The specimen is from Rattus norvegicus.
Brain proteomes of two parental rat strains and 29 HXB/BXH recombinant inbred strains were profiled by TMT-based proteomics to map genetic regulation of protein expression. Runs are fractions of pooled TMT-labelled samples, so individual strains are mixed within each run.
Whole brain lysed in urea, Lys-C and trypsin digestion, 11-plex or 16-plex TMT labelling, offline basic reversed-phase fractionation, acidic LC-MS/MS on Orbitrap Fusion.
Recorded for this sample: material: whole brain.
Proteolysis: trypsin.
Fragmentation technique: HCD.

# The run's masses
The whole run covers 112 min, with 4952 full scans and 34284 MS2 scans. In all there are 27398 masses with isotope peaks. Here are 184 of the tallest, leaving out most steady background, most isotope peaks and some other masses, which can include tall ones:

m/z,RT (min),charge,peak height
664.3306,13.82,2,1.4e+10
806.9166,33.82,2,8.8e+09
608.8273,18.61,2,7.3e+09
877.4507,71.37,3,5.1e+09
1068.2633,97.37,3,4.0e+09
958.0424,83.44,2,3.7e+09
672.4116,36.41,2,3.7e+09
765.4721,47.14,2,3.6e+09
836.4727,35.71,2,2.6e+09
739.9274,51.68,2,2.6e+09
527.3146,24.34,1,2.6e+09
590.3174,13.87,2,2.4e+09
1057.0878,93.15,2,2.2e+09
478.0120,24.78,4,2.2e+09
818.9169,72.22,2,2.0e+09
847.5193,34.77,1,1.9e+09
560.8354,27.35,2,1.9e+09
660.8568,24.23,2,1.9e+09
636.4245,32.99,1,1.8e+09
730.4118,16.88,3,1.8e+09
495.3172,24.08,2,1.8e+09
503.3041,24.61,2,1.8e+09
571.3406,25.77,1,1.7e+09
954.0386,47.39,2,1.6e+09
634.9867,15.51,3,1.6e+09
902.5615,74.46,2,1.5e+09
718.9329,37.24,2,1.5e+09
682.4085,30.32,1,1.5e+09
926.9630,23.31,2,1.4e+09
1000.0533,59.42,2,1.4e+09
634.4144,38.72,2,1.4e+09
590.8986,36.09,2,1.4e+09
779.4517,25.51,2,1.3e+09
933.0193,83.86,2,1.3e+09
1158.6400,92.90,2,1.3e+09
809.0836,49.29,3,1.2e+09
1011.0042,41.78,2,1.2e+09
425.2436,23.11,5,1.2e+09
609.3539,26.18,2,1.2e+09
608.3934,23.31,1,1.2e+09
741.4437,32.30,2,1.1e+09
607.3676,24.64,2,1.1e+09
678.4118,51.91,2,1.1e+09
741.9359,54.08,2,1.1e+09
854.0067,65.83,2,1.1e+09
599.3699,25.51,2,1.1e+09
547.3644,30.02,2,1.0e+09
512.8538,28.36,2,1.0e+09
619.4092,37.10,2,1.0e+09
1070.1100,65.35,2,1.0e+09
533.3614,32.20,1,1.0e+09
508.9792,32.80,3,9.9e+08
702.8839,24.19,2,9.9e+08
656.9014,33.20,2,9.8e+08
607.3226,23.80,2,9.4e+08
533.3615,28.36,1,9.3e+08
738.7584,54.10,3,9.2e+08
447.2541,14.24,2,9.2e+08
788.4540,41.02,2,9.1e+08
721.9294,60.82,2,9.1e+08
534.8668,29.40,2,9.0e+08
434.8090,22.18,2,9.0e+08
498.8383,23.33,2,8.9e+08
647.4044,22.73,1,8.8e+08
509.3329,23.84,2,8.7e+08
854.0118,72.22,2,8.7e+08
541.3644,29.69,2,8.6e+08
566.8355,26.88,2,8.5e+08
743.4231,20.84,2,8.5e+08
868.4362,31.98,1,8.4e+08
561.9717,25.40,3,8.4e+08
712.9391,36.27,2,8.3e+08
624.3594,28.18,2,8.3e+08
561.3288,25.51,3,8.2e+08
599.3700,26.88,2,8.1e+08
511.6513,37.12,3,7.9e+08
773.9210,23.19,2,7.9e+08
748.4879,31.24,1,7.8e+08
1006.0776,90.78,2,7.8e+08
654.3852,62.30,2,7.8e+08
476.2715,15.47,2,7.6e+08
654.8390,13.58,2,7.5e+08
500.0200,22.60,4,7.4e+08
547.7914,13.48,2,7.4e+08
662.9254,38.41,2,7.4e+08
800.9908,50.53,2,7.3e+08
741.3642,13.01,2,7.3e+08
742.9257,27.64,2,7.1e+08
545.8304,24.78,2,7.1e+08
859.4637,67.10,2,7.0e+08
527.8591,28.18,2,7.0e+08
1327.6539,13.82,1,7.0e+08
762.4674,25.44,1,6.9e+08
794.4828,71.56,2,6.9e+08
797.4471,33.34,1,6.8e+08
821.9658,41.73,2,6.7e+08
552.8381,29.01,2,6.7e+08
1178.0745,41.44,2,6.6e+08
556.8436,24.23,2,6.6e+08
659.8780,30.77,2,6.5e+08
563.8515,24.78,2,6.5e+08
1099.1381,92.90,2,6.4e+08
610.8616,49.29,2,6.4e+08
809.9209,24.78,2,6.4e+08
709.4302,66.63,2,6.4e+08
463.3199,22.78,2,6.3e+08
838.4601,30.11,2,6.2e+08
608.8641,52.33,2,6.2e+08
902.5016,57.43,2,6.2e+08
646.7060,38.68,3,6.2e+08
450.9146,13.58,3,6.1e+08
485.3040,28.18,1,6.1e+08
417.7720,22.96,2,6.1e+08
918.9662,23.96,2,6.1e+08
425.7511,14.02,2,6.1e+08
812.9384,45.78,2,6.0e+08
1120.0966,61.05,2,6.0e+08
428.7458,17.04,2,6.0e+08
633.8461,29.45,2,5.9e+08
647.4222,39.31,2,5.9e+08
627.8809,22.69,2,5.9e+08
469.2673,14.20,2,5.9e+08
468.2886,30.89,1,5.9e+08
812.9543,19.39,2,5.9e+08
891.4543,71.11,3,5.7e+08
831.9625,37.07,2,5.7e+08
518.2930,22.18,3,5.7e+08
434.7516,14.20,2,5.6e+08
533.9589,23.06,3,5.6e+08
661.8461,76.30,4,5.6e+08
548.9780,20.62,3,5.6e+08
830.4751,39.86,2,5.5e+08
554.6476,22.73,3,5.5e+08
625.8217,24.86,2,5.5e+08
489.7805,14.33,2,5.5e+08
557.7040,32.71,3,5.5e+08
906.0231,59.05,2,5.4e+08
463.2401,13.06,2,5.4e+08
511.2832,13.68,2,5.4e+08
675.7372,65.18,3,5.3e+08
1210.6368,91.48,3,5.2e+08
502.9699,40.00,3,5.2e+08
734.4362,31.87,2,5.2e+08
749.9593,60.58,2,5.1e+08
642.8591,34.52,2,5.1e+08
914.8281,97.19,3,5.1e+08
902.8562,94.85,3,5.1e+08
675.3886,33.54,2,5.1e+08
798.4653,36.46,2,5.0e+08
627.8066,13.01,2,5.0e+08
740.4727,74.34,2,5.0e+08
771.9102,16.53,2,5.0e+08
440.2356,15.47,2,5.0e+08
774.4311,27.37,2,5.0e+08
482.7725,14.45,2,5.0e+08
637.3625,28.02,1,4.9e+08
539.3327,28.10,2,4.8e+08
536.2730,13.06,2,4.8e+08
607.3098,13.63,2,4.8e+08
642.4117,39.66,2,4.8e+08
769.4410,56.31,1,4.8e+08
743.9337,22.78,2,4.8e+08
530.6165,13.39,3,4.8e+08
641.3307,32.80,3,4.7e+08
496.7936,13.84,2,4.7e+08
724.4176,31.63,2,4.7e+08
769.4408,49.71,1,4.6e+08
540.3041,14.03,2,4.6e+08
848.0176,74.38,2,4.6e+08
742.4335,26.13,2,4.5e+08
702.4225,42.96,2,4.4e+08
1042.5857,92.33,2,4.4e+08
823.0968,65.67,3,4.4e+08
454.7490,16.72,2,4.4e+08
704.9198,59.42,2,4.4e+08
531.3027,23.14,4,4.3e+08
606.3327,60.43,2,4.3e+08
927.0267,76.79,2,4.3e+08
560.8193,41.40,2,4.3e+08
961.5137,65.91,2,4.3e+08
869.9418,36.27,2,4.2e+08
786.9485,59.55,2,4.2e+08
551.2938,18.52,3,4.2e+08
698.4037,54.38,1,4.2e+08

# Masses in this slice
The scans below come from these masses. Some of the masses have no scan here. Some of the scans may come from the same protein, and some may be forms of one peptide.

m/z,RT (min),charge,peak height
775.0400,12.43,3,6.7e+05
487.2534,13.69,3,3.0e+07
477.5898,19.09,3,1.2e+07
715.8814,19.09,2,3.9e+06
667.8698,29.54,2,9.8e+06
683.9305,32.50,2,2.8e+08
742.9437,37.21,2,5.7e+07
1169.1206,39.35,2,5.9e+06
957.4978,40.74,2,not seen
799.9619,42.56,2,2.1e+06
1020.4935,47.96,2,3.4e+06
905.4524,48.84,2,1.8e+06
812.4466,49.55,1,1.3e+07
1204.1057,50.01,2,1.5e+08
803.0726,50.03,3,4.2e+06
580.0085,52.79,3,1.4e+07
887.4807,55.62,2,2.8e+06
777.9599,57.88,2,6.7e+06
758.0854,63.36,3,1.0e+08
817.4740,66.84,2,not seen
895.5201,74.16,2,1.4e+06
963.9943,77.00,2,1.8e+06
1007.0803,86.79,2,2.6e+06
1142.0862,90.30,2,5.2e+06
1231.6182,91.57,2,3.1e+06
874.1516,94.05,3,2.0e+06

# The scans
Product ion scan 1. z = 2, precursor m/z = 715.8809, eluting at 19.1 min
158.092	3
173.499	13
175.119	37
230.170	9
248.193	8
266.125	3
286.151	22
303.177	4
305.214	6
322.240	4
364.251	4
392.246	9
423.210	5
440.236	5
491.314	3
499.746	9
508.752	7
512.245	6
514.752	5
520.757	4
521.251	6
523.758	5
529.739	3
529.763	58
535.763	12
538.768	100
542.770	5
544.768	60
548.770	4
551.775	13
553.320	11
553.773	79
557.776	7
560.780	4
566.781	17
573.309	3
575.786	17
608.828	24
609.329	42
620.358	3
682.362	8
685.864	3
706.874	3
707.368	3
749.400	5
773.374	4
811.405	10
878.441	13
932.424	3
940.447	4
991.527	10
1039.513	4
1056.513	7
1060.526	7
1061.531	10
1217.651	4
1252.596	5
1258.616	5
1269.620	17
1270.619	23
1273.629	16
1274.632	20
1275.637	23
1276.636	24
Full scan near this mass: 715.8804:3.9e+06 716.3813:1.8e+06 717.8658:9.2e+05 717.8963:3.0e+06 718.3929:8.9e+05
Best candidate: (tmtpro)-SVEEELHQR, probability 0.99
Ion assignments:
158.092 y1-NH3
175.119 y1
286.151 y2-NH3
303.177 y2
305.214 tag ion
364.251 a1
392.246 b1
423.210 y3-NH3
440.236 y3
491.314 b2
553.320 y4
620.358 b3
682.362 y5
706.874 prec-H2O++
707.368 prec-NH3++
749.400 b4
811.405 y6
878.441 b5
940.447 y7
991.527 b6
1039.513 y8

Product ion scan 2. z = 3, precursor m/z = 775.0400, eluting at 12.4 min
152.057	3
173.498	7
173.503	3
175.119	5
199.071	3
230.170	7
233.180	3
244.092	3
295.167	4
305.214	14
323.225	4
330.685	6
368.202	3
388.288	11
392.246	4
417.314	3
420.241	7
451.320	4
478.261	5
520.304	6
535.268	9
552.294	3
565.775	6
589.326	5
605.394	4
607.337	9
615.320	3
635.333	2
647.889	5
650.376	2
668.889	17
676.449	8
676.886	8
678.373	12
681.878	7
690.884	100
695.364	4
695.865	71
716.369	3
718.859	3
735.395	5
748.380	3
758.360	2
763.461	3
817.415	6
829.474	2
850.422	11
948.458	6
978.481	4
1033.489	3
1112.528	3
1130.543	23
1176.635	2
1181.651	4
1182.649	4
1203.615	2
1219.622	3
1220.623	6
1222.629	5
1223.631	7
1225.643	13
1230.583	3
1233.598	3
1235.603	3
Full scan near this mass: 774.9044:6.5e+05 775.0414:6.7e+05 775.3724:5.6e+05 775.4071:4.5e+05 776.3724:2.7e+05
Best candidate: (tmtpro)-SQSAGDQSQPTDTTHTTTR, probability 0.99
Ion assignments:
175.119 y1
244.092 internal-AGD
305.214 tag ion
392.246 b1
478.261 y4
520.304 b2
565.775 y10++
589.326 b3-H2O
607.337 b3
615.320 y5
650.376 a4
678.373 b4
716.369 y6
735.395 b5
817.415 y7
850.422 b6
978.481 b7
1033.489 y9
1112.528 y10-H2O
1130.543 y10

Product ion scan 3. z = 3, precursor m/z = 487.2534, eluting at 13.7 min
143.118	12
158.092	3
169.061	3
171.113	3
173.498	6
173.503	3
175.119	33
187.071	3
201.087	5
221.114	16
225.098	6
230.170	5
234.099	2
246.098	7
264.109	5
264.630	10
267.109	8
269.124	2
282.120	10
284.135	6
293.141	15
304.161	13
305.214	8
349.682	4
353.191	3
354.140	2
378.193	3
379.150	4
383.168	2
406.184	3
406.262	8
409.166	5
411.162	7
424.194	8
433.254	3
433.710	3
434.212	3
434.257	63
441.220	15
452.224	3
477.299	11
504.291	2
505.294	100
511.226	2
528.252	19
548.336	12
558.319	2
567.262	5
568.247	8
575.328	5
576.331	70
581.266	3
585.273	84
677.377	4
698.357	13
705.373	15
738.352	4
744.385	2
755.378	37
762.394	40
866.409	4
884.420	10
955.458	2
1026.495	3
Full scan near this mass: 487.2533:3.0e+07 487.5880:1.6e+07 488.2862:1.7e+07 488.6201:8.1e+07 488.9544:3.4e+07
Best candidate: (tmtpro)-EAAEGLGSHER, probability 0.99
Ion assignments:
143.118 internal-GL-CO
158.092 y1-NH3
169.061 internal-EG-H2O
171.113 internal-GL
175.119 y1
187.071 internal-EG
201.087 internal-AE
221.114 y3++
225.098 internal-SH
264.109 internal-GSH-H2O
264.630 y4++
267.109 internal-HE
282.120 internal-GSH
284.135 y5-H2O++
293.141 y5++
304.161 y2
305.214 tag ion
349.682 y6++
354.140 internal-SHE
378.193 y7++
406.262 a1
411.162 internal-GSHE
424.194 y3-NH3
433.710 y8-H2O++
434.257 b1
441.220 y3
477.299 a2
505.294 b2
511.226 y4-NH3
528.252 y4
548.336 a3
558.319 b3-H2O
567.262 y5-H2O
568.247 y5-NH3
576.331 b3
585.273 y5
677.377 a4
698.357 y6
705.373 b4
738.352 y7-NH3
744.385 b5-H2O
755.378 y7
762.394 b5
866.409 y8-H2O
884.420 y8
955.458 y9
1026.495 y10

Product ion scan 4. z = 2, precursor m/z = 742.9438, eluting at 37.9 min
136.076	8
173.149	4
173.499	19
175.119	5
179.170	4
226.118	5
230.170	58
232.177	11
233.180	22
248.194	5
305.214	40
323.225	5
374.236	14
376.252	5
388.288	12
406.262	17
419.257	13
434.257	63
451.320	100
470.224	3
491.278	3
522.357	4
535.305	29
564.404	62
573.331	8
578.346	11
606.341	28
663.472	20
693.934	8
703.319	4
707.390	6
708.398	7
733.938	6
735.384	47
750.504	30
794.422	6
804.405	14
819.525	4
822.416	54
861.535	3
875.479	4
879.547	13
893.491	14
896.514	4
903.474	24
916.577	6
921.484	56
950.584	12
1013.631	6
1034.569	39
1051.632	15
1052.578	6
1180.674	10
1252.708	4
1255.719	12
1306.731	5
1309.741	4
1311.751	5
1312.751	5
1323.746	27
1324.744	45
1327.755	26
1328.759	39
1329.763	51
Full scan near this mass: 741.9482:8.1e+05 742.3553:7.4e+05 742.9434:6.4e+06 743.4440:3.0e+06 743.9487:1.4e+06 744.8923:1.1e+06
Best candidate: (tmtpro)-ETAESVLK(tmtpro), probability 0.99
Ion assignments:
305.214 tag ion
406.262 a1
434.257 b1
451.320 y1
535.305 b2
564.404 y2
578.346 a3
606.341 b3
663.472 y3
707.390 a4
733.938 prec-H2O++
735.384 b4
750.504 y4
794.422 a5
804.405 b5-H2O
822.416 b5
861.535 y5-H2O
879.547 y5
893.491 a6
903.474 b6-H2O
921.484 b6
950.584 y6
1034.569 b7
1051.632 y7

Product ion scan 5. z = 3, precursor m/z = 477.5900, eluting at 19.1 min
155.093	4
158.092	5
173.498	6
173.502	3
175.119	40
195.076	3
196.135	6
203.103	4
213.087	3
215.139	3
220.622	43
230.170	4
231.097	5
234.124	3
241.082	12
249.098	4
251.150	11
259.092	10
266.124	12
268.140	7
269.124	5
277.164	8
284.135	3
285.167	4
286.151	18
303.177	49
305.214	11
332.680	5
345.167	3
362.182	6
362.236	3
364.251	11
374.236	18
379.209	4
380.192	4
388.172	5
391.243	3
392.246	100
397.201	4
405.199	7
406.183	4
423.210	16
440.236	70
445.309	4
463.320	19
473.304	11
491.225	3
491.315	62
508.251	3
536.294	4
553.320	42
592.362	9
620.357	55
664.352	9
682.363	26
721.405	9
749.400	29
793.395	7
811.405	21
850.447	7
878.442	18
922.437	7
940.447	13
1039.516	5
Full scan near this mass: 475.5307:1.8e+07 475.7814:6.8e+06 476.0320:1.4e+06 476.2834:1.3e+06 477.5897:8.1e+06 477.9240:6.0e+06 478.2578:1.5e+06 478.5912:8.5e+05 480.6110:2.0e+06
The same neutral mass as scan 1, in a different charge state and at about the same time. Shared peaks include that scan's y1, y2, y3, y4, y5, y6, y7 and y8.
Best candidate: (tmtpro)-SVEEELHQR, probability 0.99
Ion assignments:
158.092 y1-NH3
175.119 y1
220.622 y3++
231.097 internal-EE-CO
241.082 internal-EE-H2O
251.150 internal-LH
259.092 internal-EE
266.124 internal-HQ
277.164 y4++
285.167 y2-H2O
286.151 y2-NH3
303.177 y2
305.214 tag ion
332.680 y5-H2O++
362.182 internal-ELH-H2O
364.251 a1
379.209 internal-LHQ
380.192 internal-ELH
392.246 b1
397.201 y6-H2O++
423.210 y3-NH3
440.236 y3
463.320 a2
473.304 b2-H2O
491.315 b2
508.251 internal-ELHQ
536.294 y4-NH3
553.320 y4
592.362 a3
620.357 b3
664.352 y5-H2O
682.363 y5
721.405 a4
749.400 b4
793.395 y6-H2O
811.405 y6
850.447 a5
878.442 b5
922.437 y7-H2O
940.447 y7
1039.516 y8

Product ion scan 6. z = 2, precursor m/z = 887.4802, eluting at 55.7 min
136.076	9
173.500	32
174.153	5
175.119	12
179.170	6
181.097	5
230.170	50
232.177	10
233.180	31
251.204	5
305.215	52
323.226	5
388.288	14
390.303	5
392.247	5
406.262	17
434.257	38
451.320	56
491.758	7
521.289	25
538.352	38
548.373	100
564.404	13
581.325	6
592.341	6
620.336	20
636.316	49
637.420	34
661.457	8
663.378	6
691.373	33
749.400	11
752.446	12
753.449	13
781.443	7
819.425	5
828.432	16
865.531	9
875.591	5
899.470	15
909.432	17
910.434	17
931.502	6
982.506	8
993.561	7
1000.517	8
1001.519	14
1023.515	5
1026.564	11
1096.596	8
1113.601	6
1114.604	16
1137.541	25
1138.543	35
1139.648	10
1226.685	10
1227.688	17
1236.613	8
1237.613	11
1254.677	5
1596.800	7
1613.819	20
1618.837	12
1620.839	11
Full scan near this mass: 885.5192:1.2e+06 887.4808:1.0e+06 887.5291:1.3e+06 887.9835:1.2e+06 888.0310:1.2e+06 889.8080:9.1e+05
Best candidate: (tmtpro)-TDDLC(cam)LDVSK(tmtpro), probability 0.99
Ion assignments:
305.215 tag ion
406.262 b1
451.320 y1
521.289 b2
538.352 y2
636.316 b3
637.420 y3
749.400 b4
752.446 y4
865.531 y5
909.432 b5
910.434 b5 iso1
1137.541 b7
1138.543 b7 iso1
1236.613 b8
1237.613 b8 iso1
Probable co-eluting peptide: (tmtpro)-EWAHATIIPK(tmtpro)/2 at m/z 887.53, with y2 548.373, b2 620.336, y3 661.457, b3 691.373, b4 828.432, y5 875.591, b5 899.470, b6 1000.517, b7 1113.601, b8 1226.685

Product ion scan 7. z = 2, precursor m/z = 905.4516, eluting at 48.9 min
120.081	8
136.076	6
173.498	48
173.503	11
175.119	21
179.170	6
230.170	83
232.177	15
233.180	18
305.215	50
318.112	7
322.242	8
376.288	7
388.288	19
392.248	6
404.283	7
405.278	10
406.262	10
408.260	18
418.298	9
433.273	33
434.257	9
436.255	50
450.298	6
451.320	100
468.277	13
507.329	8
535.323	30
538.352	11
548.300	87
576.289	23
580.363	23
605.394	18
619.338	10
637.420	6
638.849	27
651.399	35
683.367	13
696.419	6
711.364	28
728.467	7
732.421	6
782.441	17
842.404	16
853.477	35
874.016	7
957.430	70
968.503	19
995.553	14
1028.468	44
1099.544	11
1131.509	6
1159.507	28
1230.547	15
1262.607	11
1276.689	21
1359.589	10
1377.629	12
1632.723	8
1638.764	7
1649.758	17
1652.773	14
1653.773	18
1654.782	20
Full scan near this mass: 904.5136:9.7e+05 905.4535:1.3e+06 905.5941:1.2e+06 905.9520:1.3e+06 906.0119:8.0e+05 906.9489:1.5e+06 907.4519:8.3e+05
Best candidate: (tmtpro)-QDYMDAMAEK(tmtpro), probability 0.99
Ion assignments:
136.076 Y immonium
305.215 tag ion
318.112 internal-MDA
405.278 a1
433.273 b1
451.320 y1
548.300 b2
580.363 y2
651.399 y3
683.367 a3
711.364 b3
782.441 y4
842.404 b4
853.477 y5
957.430 b5
968.503 y6
1028.468 b6
1099.544 y7
1131.509 a7
1159.507 b7
1230.547 b8
1262.607 y8
1359.589 b9
1377.629 y9

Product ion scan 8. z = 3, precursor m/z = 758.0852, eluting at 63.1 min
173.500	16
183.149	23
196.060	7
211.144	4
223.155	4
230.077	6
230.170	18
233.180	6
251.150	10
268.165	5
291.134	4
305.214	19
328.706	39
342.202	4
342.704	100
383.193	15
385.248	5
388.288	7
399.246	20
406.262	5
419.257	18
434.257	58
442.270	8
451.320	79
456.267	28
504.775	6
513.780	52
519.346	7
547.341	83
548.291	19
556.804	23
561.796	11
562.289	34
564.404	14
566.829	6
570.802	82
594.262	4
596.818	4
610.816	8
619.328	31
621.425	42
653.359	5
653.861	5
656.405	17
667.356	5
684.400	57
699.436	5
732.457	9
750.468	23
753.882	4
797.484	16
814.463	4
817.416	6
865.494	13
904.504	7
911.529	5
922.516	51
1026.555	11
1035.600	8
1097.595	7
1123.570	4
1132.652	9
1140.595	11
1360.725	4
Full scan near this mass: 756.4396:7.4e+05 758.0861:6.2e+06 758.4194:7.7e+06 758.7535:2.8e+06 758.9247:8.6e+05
Best candidate: (tmtpro)-ELHLNDNPLGDEGLK(tmtpro), probability 0.99
Ion assignments:
183.149 internal-PL-CO
211.144 internal-PL
223.155 internal-LH-CO
230.077 internal-ND
251.150 internal-LH
268.165 internal-PLG
305.214 tag ion
342.704 b3++
383.193 internal-PLGD
399.246 b4++
406.262 a1
434.257 b1
451.320 y1
456.267 b5++
504.775 b6-H2O++
513.780 b6++
519.346 a2
547.341 b2
561.796 b7-H2O++
562.289 b7-NH3++
564.404 y2
566.829 y8++
570.802 b7++
610.816 b8-NH3++
619.328 b8++
621.425 y3
656.405 a3
667.356 b9-NH3++
684.400 b3
732.457 y4-H2O
750.468 y4
797.484 b4
817.416 b12-H2O++
865.494 y5
904.504 y6-H2O
911.529 b5
922.516 y6
1026.555 b6
1035.600 y7
1123.570 b7-NH3
1132.652 y8
1140.595 b7

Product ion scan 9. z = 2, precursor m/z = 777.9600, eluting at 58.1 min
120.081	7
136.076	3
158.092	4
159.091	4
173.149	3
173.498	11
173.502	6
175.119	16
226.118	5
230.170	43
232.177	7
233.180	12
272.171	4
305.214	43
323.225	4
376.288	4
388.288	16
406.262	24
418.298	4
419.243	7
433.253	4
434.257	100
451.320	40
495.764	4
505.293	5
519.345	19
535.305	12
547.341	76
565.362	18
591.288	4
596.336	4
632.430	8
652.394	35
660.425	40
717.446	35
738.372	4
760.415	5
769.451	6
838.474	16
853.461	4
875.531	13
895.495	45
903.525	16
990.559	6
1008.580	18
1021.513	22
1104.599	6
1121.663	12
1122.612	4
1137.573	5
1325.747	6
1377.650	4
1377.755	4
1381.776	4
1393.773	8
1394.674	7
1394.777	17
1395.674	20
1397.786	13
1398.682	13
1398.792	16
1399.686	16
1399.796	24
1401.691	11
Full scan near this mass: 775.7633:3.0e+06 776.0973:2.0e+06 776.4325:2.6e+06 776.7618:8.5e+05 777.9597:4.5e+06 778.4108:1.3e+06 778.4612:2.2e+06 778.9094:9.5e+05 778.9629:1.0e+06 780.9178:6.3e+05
Best candidate: (tmtpro)-EIIGWSNK(tmtpro), probability 0.99
Ion assignments:
159.091 W immonium
305.214 tag ion
406.262 a1
434.257 b1
451.320 y1
519.345 a2
547.341 b2
565.362 y2
632.430 a3
652.394 y3
660.425 b3
717.446 b4
769.451 prec-NH3++
838.474 y4
875.531 a5
895.495 y5
903.525 b5
990.559 b6
1008.580 y6
1104.599 b7
1121.663 y7

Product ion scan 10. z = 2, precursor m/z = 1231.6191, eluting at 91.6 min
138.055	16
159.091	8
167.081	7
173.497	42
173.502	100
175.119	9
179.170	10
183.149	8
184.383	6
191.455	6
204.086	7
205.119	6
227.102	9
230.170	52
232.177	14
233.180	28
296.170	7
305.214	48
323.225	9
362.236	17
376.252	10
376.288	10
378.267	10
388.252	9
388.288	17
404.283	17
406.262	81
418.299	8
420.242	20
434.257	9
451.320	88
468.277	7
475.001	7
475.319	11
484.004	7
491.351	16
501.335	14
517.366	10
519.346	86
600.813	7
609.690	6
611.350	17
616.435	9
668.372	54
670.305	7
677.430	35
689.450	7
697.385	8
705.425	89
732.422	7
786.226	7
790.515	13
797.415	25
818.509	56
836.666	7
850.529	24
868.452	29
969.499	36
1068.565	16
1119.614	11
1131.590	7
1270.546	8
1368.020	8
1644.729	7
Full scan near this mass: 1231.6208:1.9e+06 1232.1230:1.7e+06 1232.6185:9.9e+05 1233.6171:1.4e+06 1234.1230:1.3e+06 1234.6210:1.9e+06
Best candidate: (tmtpro)-TLWLWDC(cam)DVTAEGC(cam)K(tmtpro), probability 0.99
Ion assignments:
159.091 W immonium
305.214 tag ion
378.267 a1
406.262 b1
451.320 y1
491.351 a2
501.335 b2-H2O
519.346 b2
611.350 y2
668.372 y3
677.430 a3
705.425 b3
790.515 a4
797.415 y4
818.509 b4
868.452 y5
969.499 y6
1068.565 y7
1119.614 b6
1644.729 y11

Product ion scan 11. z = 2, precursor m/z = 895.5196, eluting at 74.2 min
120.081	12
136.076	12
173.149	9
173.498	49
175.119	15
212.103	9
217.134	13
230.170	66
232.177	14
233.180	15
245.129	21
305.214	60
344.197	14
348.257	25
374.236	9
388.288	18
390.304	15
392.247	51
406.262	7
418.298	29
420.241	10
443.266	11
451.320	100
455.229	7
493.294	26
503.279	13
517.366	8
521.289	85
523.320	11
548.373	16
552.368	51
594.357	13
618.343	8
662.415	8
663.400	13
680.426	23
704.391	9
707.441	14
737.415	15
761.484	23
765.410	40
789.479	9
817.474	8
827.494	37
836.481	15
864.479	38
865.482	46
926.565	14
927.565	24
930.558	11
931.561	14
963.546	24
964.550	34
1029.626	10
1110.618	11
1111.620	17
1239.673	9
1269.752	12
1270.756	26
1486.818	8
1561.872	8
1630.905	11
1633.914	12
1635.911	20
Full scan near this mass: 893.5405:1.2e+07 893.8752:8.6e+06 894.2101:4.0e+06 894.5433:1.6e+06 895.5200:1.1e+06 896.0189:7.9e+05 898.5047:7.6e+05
Best candidate: (tmtpro)-SEPFVVFQTK(tmtpro), probability 0.99
Ion assignments:
120.081 F immonium
217.134 internal-PF-CO
245.129 internal-PF
305.214 tag ion
344.197 internal-PFV
392.247 b1
443.266 internal-PFVV
451.320 y1
493.294 a2
503.279 b2-H2O
521.289 b2
552.368 y2
618.343 b3
662.415 y3-H2O
663.400 y3-NH3
680.426 y3
737.415 a4
765.410 b4
827.494 y4
836.481 a5
864.479 b5
926.565 y5
963.546 b6
1110.618 b7
1269.752 y8

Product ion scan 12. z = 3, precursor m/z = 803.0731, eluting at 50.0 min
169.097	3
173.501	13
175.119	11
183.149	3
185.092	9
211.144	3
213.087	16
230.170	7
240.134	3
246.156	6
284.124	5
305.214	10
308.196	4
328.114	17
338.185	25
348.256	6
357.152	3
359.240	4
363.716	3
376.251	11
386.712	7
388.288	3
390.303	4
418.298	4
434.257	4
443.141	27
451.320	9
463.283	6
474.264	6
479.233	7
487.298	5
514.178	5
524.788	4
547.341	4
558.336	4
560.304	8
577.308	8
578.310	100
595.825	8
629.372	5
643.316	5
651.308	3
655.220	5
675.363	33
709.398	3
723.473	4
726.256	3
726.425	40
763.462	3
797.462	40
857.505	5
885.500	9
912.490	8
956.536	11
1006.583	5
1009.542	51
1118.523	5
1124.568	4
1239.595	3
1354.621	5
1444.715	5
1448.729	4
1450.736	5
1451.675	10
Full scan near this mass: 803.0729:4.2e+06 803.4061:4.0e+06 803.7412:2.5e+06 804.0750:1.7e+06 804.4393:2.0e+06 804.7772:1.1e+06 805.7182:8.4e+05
Best candidate: (tmtpro)-ASDPPLAPDDDPDAPAAQLAR, probability 0.99
Ion assignments:
169.097 internal-AP
175.119 y1
183.149 internal-PL-CO
185.092 internal-DP-CO
211.144 internal-PL
213.087 internal-DP
240.134 internal-APA
246.156 y2
284.124 internal-APD
305.214 tag ion
308.196 internal-PPL
328.114 internal-PDD
348.256 a1
359.240 y3
363.716 y7++
376.251 b1
443.141 internal-PDDD
463.283 b2
487.298 y4
558.336 y5
560.304 b3-H2O
578.310 b3
629.372 y6
655.220 internal-PDDDPD
675.363 b4
709.398 y7-NH3
726.425 y7
797.462 y8
857.505 a6
885.500 b6
912.490 y9
956.536 b7
1009.542 y10
1124.568 y11
1239.595 y12
1354.621 y13
1451.675 y14

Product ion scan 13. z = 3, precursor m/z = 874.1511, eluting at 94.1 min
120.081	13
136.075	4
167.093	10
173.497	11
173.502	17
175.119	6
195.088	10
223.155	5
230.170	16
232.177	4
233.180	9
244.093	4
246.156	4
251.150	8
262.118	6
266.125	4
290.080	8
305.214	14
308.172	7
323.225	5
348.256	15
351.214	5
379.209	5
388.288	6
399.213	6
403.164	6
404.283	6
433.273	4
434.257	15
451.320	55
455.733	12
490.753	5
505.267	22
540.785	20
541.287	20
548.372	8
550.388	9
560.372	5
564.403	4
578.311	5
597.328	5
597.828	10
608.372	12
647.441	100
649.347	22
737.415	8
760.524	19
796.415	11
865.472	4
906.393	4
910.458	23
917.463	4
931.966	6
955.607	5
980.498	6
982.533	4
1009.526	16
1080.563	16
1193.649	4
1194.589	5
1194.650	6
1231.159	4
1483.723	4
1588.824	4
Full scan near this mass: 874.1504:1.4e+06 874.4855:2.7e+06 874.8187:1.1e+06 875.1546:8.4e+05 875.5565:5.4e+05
Best candidate: (tmtpro)-ESGAFNVALC(cam)ELAGHLPVK(tmtpro), probability 0.99
Ion assignments:
120.081 F immonium
167.093 internal-GH-CO
195.088 internal-GH
223.155 internal-HL-CO
251.150 internal-HL
262.118 internal-FN
266.125 internal-AGH
290.080 internal-C(cam)E
305.214 tag ion
308.172 internal-GHL
379.209 internal-LAGH
403.164 internal-LC(cam)E
434.257 b1
451.320 y1
550.388 y2
578.311 b3
647.441 y3
649.347 b4
760.524 y4
796.415 b5
910.458 b6
1009.526 b7
1080.563 b8
1193.649 b9
1194.650 b9 iso1

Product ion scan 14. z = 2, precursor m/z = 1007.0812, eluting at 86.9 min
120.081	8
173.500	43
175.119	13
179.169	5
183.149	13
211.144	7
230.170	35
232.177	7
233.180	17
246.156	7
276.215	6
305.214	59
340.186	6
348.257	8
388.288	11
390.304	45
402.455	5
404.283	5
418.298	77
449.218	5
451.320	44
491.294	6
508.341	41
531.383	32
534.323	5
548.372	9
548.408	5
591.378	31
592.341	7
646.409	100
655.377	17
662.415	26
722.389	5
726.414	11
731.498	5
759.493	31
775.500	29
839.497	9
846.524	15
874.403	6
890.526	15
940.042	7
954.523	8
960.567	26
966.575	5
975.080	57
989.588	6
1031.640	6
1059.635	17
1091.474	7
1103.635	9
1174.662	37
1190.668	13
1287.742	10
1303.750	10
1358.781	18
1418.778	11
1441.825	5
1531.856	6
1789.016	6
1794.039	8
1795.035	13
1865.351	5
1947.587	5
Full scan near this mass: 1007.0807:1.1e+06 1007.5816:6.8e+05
Best candidate: (tmtpro)-ILDISNVDLAM(ox)GK(tmtpro), probability 0.99
Ion assignments:
305.214 tag ion
390.304 a1
418.298 b1
451.320 y1
508.341 y2
531.383 b2
591.378 y3-CH4SO
646.409 b3
655.377 y3
662.415 y4-CH4SO
726.414 y4
731.498 a4
759.493 b4
775.500 y5-CH4SO
839.497 y5
846.524 b5
890.526 y6-CH4SO
954.523 y6
960.567 b6
975.080 prec-CH4SO++
989.588 y7-CH4SO
1031.640 a7
1059.635 b7
1103.635 y8-CH4SO
1174.662 b8
1190.668 y9-CH4SO
1287.742 b9
1303.750 y10-CH4SO
1358.781 b10
1418.778 y11-CH4SO
1441.825 b11-CH4SO
1531.856 y12-CH4SO

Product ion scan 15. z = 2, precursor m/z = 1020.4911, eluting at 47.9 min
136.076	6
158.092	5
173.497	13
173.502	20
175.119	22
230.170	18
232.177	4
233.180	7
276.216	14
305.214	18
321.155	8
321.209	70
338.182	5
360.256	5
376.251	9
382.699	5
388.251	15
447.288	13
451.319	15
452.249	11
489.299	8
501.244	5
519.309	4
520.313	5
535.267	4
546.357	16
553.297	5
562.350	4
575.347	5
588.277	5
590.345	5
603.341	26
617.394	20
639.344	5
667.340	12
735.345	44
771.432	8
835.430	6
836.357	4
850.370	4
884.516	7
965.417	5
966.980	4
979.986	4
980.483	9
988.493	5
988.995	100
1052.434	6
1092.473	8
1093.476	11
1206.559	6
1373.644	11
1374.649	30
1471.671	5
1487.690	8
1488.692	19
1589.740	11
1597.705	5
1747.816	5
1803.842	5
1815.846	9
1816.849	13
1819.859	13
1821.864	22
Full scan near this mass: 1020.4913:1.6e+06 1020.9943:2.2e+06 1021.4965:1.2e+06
Best candidate: (tmtpro)-M(ox)TNPAIQNDFSYYR, probability 0.99
Ion assignments:
136.076 Y immonium
158.092 y1-NH3
175.119 y1
305.214 tag ion
321.155 y2-NH3
338.182 y2
452.249 b1
489.299 b2-CH4SO
501.244 y3
553.297 b2
588.277 y4
603.341 b3-CH4SO
639.344 a3
667.340 b3
735.345 y5
771.432 b5-CH4SO
835.430 b5
850.370 y6
884.516 b6-CH4SO
988.493 prec-CH4SO++
1092.473 y8
1373.644 y11
1487.690 y12

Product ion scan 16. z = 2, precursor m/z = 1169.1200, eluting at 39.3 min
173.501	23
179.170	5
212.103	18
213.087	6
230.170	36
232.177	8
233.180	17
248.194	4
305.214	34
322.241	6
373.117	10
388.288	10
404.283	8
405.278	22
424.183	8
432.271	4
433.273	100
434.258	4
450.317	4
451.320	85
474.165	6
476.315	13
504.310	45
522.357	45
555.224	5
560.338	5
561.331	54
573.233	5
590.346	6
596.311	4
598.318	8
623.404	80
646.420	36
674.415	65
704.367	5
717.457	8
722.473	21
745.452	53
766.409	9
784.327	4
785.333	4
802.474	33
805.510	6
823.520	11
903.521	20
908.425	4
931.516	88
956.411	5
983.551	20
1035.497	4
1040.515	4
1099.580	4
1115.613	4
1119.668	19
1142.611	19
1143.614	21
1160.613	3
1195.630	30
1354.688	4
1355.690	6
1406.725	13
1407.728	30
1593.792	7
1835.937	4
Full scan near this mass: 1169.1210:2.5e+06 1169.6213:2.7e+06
Best candidate: (tmtpro)-QAGLAGEPNPDC(cam)TVTAK(tmtpro), probability 0.99
Ion assignments:
212.103 internal-PN
213.087 internal-PD
305.214 tag ion
373.117 internal-PDC(cam)
405.278 a1
424.183 internal-PNPD
433.273 b1
451.320 y1
474.165 internal-PDC(cam)T
476.315 a2
504.310 b2
522.357 y2
561.331 b3
573.233 internal-PDC(cam)TV
598.318 y8++
623.404 y3
646.420 a4
674.415 b4
717.457 a5
722.473 y4
745.452 b5
802.474 b6
805.510 y5-H2O
823.520 y5
903.521 a7
931.516 b7
983.551 y6
1142.611 b9
1143.614 b9 iso1
1160.613 prec-NH3++
1195.630 y8
1354.688 b11
1355.690 b11 iso1
1406.725 y10

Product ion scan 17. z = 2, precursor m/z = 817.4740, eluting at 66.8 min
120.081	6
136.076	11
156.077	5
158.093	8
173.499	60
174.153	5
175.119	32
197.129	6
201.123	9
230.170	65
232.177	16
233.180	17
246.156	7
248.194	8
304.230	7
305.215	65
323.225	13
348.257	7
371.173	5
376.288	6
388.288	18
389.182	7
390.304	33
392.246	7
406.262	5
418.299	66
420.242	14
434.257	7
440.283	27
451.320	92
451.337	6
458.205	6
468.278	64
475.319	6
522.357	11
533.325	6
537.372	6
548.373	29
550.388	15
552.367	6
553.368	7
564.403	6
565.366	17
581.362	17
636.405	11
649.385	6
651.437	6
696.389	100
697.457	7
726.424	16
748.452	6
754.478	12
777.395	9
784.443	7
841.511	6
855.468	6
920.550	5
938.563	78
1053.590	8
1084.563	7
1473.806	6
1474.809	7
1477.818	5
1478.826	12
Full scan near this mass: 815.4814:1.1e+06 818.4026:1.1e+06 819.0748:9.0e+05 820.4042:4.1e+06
Best candidate: (tmtpro)-YIDPSGFVK(tmtpro), probability 0.99
Ion assignments:
120.081 F immonium
136.076 Y immonium
305.215 tag ion
389.182 internal-PSGF
440.283 a1
451.320 y1
468.278 b1
550.388 y2
553.368 a2
581.362 b2
696.389 b3
697.457 y3
754.478 y4
841.511 y5
920.550 y6-H2O
938.563 y6
1053.590 y7
1084.563 b7

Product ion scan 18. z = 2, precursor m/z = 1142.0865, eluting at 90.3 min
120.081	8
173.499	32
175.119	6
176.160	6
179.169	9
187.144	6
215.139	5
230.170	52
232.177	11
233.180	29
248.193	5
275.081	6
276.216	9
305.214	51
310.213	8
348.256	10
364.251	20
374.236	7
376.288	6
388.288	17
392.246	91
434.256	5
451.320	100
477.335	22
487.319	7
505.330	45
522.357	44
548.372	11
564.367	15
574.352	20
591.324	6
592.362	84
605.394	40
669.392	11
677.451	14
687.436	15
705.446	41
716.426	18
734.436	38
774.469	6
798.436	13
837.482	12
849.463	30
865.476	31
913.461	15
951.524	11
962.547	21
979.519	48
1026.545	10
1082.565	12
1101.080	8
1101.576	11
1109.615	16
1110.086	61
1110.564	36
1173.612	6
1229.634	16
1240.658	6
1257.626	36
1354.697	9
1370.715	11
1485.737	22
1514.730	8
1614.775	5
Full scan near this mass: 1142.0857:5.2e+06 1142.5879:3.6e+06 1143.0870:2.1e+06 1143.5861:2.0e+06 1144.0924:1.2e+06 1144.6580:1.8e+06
Best candidate: (tmtpro)-SLSLC(cam)NMFLDEM(ox)AK(tmtpro), probability 0.99
Ion assignments:
120.081 F immonium
275.081 internal-C(cam)N
305.214 tag ion
364.251 a1
392.246 b1
451.320 y1
477.335 a2
487.319 b2-H2O
505.330 b2
522.357 y2
564.367 a3
574.352 b3-H2O
592.362 b3
605.394 y3-CH4SO
669.392 y3
677.451 a4
687.436 b4-H2O
705.446 b4
734.436 y4-CH4SO
798.436 y4
837.482 a5
849.463 y5-CH4SO
865.476 b5
913.461 y5
951.524 a6
962.547 y6-CH4SO
979.519 b6
1026.545 y6
1082.565 a7
1109.615 y7-CH4SO
1110.086 prec-CH4SO++
1110.564 b7
1173.612 y7
1229.634 a8
1240.658 y8-CH4SO
1257.626 b8
1354.697 y9-CH4SO
1370.715 b9
1485.737 b10
1514.730 y10-CH4SO
1614.775 b11

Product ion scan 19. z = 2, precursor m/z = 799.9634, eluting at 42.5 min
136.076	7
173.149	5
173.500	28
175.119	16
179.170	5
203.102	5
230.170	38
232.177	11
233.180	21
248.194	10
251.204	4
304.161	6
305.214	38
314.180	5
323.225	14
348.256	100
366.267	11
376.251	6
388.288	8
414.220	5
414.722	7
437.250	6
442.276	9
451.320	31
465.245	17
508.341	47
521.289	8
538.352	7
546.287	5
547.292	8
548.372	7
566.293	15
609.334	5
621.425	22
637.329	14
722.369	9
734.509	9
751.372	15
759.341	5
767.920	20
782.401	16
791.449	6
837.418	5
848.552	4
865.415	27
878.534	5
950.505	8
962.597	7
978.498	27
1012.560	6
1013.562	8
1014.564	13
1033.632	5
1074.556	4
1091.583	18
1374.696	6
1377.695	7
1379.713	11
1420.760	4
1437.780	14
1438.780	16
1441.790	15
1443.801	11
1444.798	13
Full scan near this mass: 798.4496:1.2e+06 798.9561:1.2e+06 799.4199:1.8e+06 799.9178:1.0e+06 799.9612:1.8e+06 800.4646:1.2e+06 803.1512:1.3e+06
Best candidate: (tmtpro)-C(cam)TANNLLGK(tmtpro), probability 0.99
Ion assignments:
305.214 tag ion
437.250 a1
451.320 y1
465.245 b1
508.341 y2
566.293 b2
609.334 a3
621.425 y3
637.329 b3
734.509 y4
751.372 b4
791.449 prec-NH3++
837.418 a5
848.552 y5
865.415 b5
950.505 a6
962.597 y6
978.498 b6
1033.632 y7
1074.556 b7-NH3
1091.583 b7

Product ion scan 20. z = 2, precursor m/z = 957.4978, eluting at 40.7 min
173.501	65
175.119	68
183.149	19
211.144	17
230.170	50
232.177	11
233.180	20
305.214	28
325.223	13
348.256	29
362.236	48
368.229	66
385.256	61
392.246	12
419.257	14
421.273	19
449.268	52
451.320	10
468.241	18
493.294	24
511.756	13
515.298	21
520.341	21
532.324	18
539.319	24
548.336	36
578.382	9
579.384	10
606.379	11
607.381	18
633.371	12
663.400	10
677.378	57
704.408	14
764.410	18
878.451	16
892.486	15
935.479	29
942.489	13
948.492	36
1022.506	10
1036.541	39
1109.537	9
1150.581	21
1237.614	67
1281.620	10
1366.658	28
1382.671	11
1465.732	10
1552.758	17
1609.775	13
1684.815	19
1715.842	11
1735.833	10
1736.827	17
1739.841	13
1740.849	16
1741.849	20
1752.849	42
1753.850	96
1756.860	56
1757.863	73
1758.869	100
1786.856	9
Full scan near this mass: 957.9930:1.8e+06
Best candidate: (tmtpro)-GSVESNGSSTATFPLR, probability 0.99
Ion assignments:
175.119 y1
183.149 internal-PL-CO
211.144 internal-PL
305.214 tag ion
362.236 b1
368.229 y3-NH3
385.256 y3
421.273 a2
449.268 b2
515.298 y4-NH3
520.341 a3
532.324 y4
548.336 b3
633.371 y5
677.378 b4
704.408 y6
764.410 b5
878.451 b6
892.486 y8
935.479 b7
948.492 prec-H2O++
1022.506 b8
1036.541 y10
1109.537 b9
1150.581 y11
1237.614 y12
1281.620 b11
1366.658 y13
1382.671 b12
1465.732 y14
1552.758 y15
1609.775 b14-NH3

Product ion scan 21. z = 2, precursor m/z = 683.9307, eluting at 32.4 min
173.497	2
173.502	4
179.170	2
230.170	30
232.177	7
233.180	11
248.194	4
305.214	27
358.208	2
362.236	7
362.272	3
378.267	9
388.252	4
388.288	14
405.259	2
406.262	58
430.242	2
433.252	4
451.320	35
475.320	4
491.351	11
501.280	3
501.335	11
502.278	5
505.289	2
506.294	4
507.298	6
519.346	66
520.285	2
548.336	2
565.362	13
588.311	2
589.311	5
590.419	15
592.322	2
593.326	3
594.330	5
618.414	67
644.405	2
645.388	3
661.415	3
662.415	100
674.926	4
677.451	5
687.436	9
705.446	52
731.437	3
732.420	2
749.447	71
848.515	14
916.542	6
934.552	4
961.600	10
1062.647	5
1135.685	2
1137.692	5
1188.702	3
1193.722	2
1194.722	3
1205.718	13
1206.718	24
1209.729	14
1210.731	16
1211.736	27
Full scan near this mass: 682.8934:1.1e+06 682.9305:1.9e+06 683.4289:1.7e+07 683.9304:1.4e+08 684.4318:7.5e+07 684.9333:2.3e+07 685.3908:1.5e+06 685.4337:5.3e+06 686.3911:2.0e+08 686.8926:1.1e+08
Best candidate: (tmtpro)-TLVSPNK(tmtpro), probability 0.99
Ion assignments:
305.214 tag ion
378.267 a1
406.262 b1
451.320 y1
491.351 a2
501.335 b2-H2O
519.346 b2
548.336 y2-NH3
565.362 y2
590.419 a3
618.414 b3
644.405 y3-H2O
645.388 y3-NH3
662.415 y3
674.926 prec-H2O++
677.451 a4
687.436 b4-H2O
705.446 b4
731.437 y4-H2O
732.420 y4-NH3
749.447 y4
848.515 y5
916.542 b6
961.600 y6

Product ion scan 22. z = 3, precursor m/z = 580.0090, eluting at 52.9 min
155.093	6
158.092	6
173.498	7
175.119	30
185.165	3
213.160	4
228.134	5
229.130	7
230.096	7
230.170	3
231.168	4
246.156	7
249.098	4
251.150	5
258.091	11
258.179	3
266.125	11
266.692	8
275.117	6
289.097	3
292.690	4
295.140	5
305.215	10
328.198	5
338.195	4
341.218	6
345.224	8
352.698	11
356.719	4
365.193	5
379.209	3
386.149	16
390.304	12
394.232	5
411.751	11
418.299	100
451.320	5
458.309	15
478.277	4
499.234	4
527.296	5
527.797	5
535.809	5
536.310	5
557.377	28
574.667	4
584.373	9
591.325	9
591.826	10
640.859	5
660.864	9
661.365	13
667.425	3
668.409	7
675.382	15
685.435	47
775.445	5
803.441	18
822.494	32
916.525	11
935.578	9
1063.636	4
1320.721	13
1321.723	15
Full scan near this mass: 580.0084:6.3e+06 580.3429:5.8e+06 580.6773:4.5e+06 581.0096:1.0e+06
Best candidate: (tmtpro)-LPC(cam)QLHQVIVAR, probability 0.99
Ion assignments:
158.092 y1-NH3
175.119 y1
185.165 internal-VI-CO
213.160 internal-VI
228.134 internal-QV
229.130 y2-NH3
230.096 internal-PC(cam)-CO
246.156 y2
251.150 internal-LH
258.091 internal-PC(cam)
266.125 internal-HQ
289.097 internal-C(cam)Q
305.215 tag ion
328.198 y3-NH3
341.218 internal-QVI
345.224 y3
365.193 internal-HQV
379.209 internal-QLH
386.149 internal-PC(cam)Q
390.304 a1
411.751 y7++
418.299 b1
458.309 y4
478.277 internal-LHQV
499.234 internal-PC(cam)QL
527.296 b6++
527.797 b6++ iso1
557.377 y5
591.325 b7++
591.826 b7++ iso1
640.859 b8++
660.864 y11++
661.365 y11++ iso1
668.409 y6-NH3
675.382 b3
685.435 y6
775.445 a4
803.441 b4
822.494 y7
916.525 b5
935.578 y8
1063.636 y9
1320.721 y11
1321.723 y11 iso1

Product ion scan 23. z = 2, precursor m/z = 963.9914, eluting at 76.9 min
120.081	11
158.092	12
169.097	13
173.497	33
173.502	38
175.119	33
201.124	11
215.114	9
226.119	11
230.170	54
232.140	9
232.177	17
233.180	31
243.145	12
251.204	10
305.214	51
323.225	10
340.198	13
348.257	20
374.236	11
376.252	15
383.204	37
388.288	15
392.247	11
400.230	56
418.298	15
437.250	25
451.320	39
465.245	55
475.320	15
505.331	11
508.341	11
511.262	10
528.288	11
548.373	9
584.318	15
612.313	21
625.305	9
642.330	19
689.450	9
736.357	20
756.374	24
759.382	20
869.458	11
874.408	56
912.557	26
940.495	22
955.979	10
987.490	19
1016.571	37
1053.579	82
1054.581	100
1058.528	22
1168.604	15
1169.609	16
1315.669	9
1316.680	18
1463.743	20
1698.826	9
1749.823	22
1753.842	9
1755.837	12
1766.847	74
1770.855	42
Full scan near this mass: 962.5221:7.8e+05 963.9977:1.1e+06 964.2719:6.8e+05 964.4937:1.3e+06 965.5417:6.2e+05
Best candidate: (tmtpro)-C(cam)FFDIAINNQPAGR, probability 0.99
Ion assignments:
120.081 F immonium
158.092 y1-NH3
169.097 internal-PA
175.119 y1
215.114 y2-NH3
226.119 internal-QP
232.140 y2
305.214 tag ion
383.204 y4-NH3
400.230 y4
437.250 a1
465.245 b1
511.262 y5-NH3
528.288 y5
584.318 a2
612.313 b2
625.305 y6-NH3
642.330 y6
756.374 y7
759.382 b3
869.458 y8
874.408 b4
940.495 y9
987.490 b5
1053.579 y10
1054.581 y10 iso1
1058.528 b6
1168.604 y11
1169.609 y11 iso1
1315.669 y12

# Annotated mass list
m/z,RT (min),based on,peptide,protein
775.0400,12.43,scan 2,(tmtpro)-SQSAGDQSQPTDTTHTTTR,Dnajb12
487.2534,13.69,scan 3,(tmtpro)-EAAEGLGSHER,Capn2
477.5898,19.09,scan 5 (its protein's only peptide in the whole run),(tmtpro)-SVEEELHQR,Map4k3 (rests on one peptide)
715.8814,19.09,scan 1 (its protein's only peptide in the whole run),(tmtpro)-SVEEELHQR,Map4k3 (rests on one peptide)
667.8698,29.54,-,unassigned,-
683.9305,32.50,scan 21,(tmtpro)-TLVSPNK(tmtpro),Bcas1
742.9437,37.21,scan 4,(tmtpro)-ETAESVLK(tmtpro),Hspa4
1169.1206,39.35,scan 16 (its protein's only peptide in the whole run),(tmtpro)-QAGLAGEPNPDC(cam)TVTAK(tmtpro),Hint3 (rests on one peptide)
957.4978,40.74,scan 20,(tmtpro)-GSVESNGSSTATFPLR,Chl1
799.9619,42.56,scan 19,(tmtpro)-C(cam)TANNLLGK(tmtpro),Chl1
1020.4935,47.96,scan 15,(tmtpro)-M(ox)TNPAIQNDFSYYR,Cyrib
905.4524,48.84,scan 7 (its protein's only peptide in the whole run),(tmtpro)-QDYMDAMAEK(tmtpro),Prkrip1 (rests on one peptide)
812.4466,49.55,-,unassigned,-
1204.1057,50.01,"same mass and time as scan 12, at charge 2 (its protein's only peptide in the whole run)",(tmtpro)-ASDPPLAPDDDPDAPAAQLAR,Pcsk1n (rests on one peptide)
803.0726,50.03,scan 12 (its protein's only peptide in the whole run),(tmtpro)-ASDPPLAPDDDPDAPAAQLAR,Pcsk1n (rests on one peptide)
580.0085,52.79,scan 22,(tmtpro)-LPC(cam)QLHQVIVAR,Capn2
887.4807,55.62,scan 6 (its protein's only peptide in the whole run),(tmtpro)-TDDLC(cam)LDVSK(tmtpro),Galnt1 (rests on one peptide)
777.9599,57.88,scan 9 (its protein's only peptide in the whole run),(tmtpro)-EIIGWSNK(tmtpro),Gad1 (rests on one peptide)
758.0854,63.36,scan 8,(tmtpro)-ELHLNDNPLGDEGLK(tmtpro),Rnh1
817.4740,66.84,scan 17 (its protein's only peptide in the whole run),(tmtpro)-YIDPSGFVK(tmtpro),Usp48 (rests on one peptide)
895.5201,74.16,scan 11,(tmtpro)-SEPFVVFQTK(tmtpro),Tmem132e
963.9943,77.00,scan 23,(tmtpro)-C(cam)FFDIAINNQPAGR,Ppig
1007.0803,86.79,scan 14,(tmtpro)-ILDISNVDLAM(ox)GK(tmtpro),Timm44
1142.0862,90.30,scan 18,(tmtpro)-SLSLC(cam)NMFLDEM(ox)AK(tmtpro),Nckap1
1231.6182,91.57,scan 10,(tmtpro)-TLWLWDC(cam)DVTAEGC(cam)K(tmtpro),Rnh1
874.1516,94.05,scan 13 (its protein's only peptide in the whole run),(tmtpro)-ESGAFNVALC(cam)ELAGHLPVK(tmtpro),Gdpgp1 (rests on one peptide)

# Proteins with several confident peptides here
- Scans 3 and 22: 2 peptides of Calpain-2 catalytic subunit (Capn2, Q07009). These scans cover residues 13-23 and 638-649 of its 700 residues.
- Scans 8 and 10: 2 peptides of Ribonuclease inhibitor (Rnh1, P29315). These scans cover residues 112-126 and 255-269 of its 456 residues.
- Scans 19 and 20: 2 peptides of Neural cell adhesion molecule L1-like protein (Chl1, M0RC17). These scans cover residues 325-333 and 1208-1223 of its 1224 residues.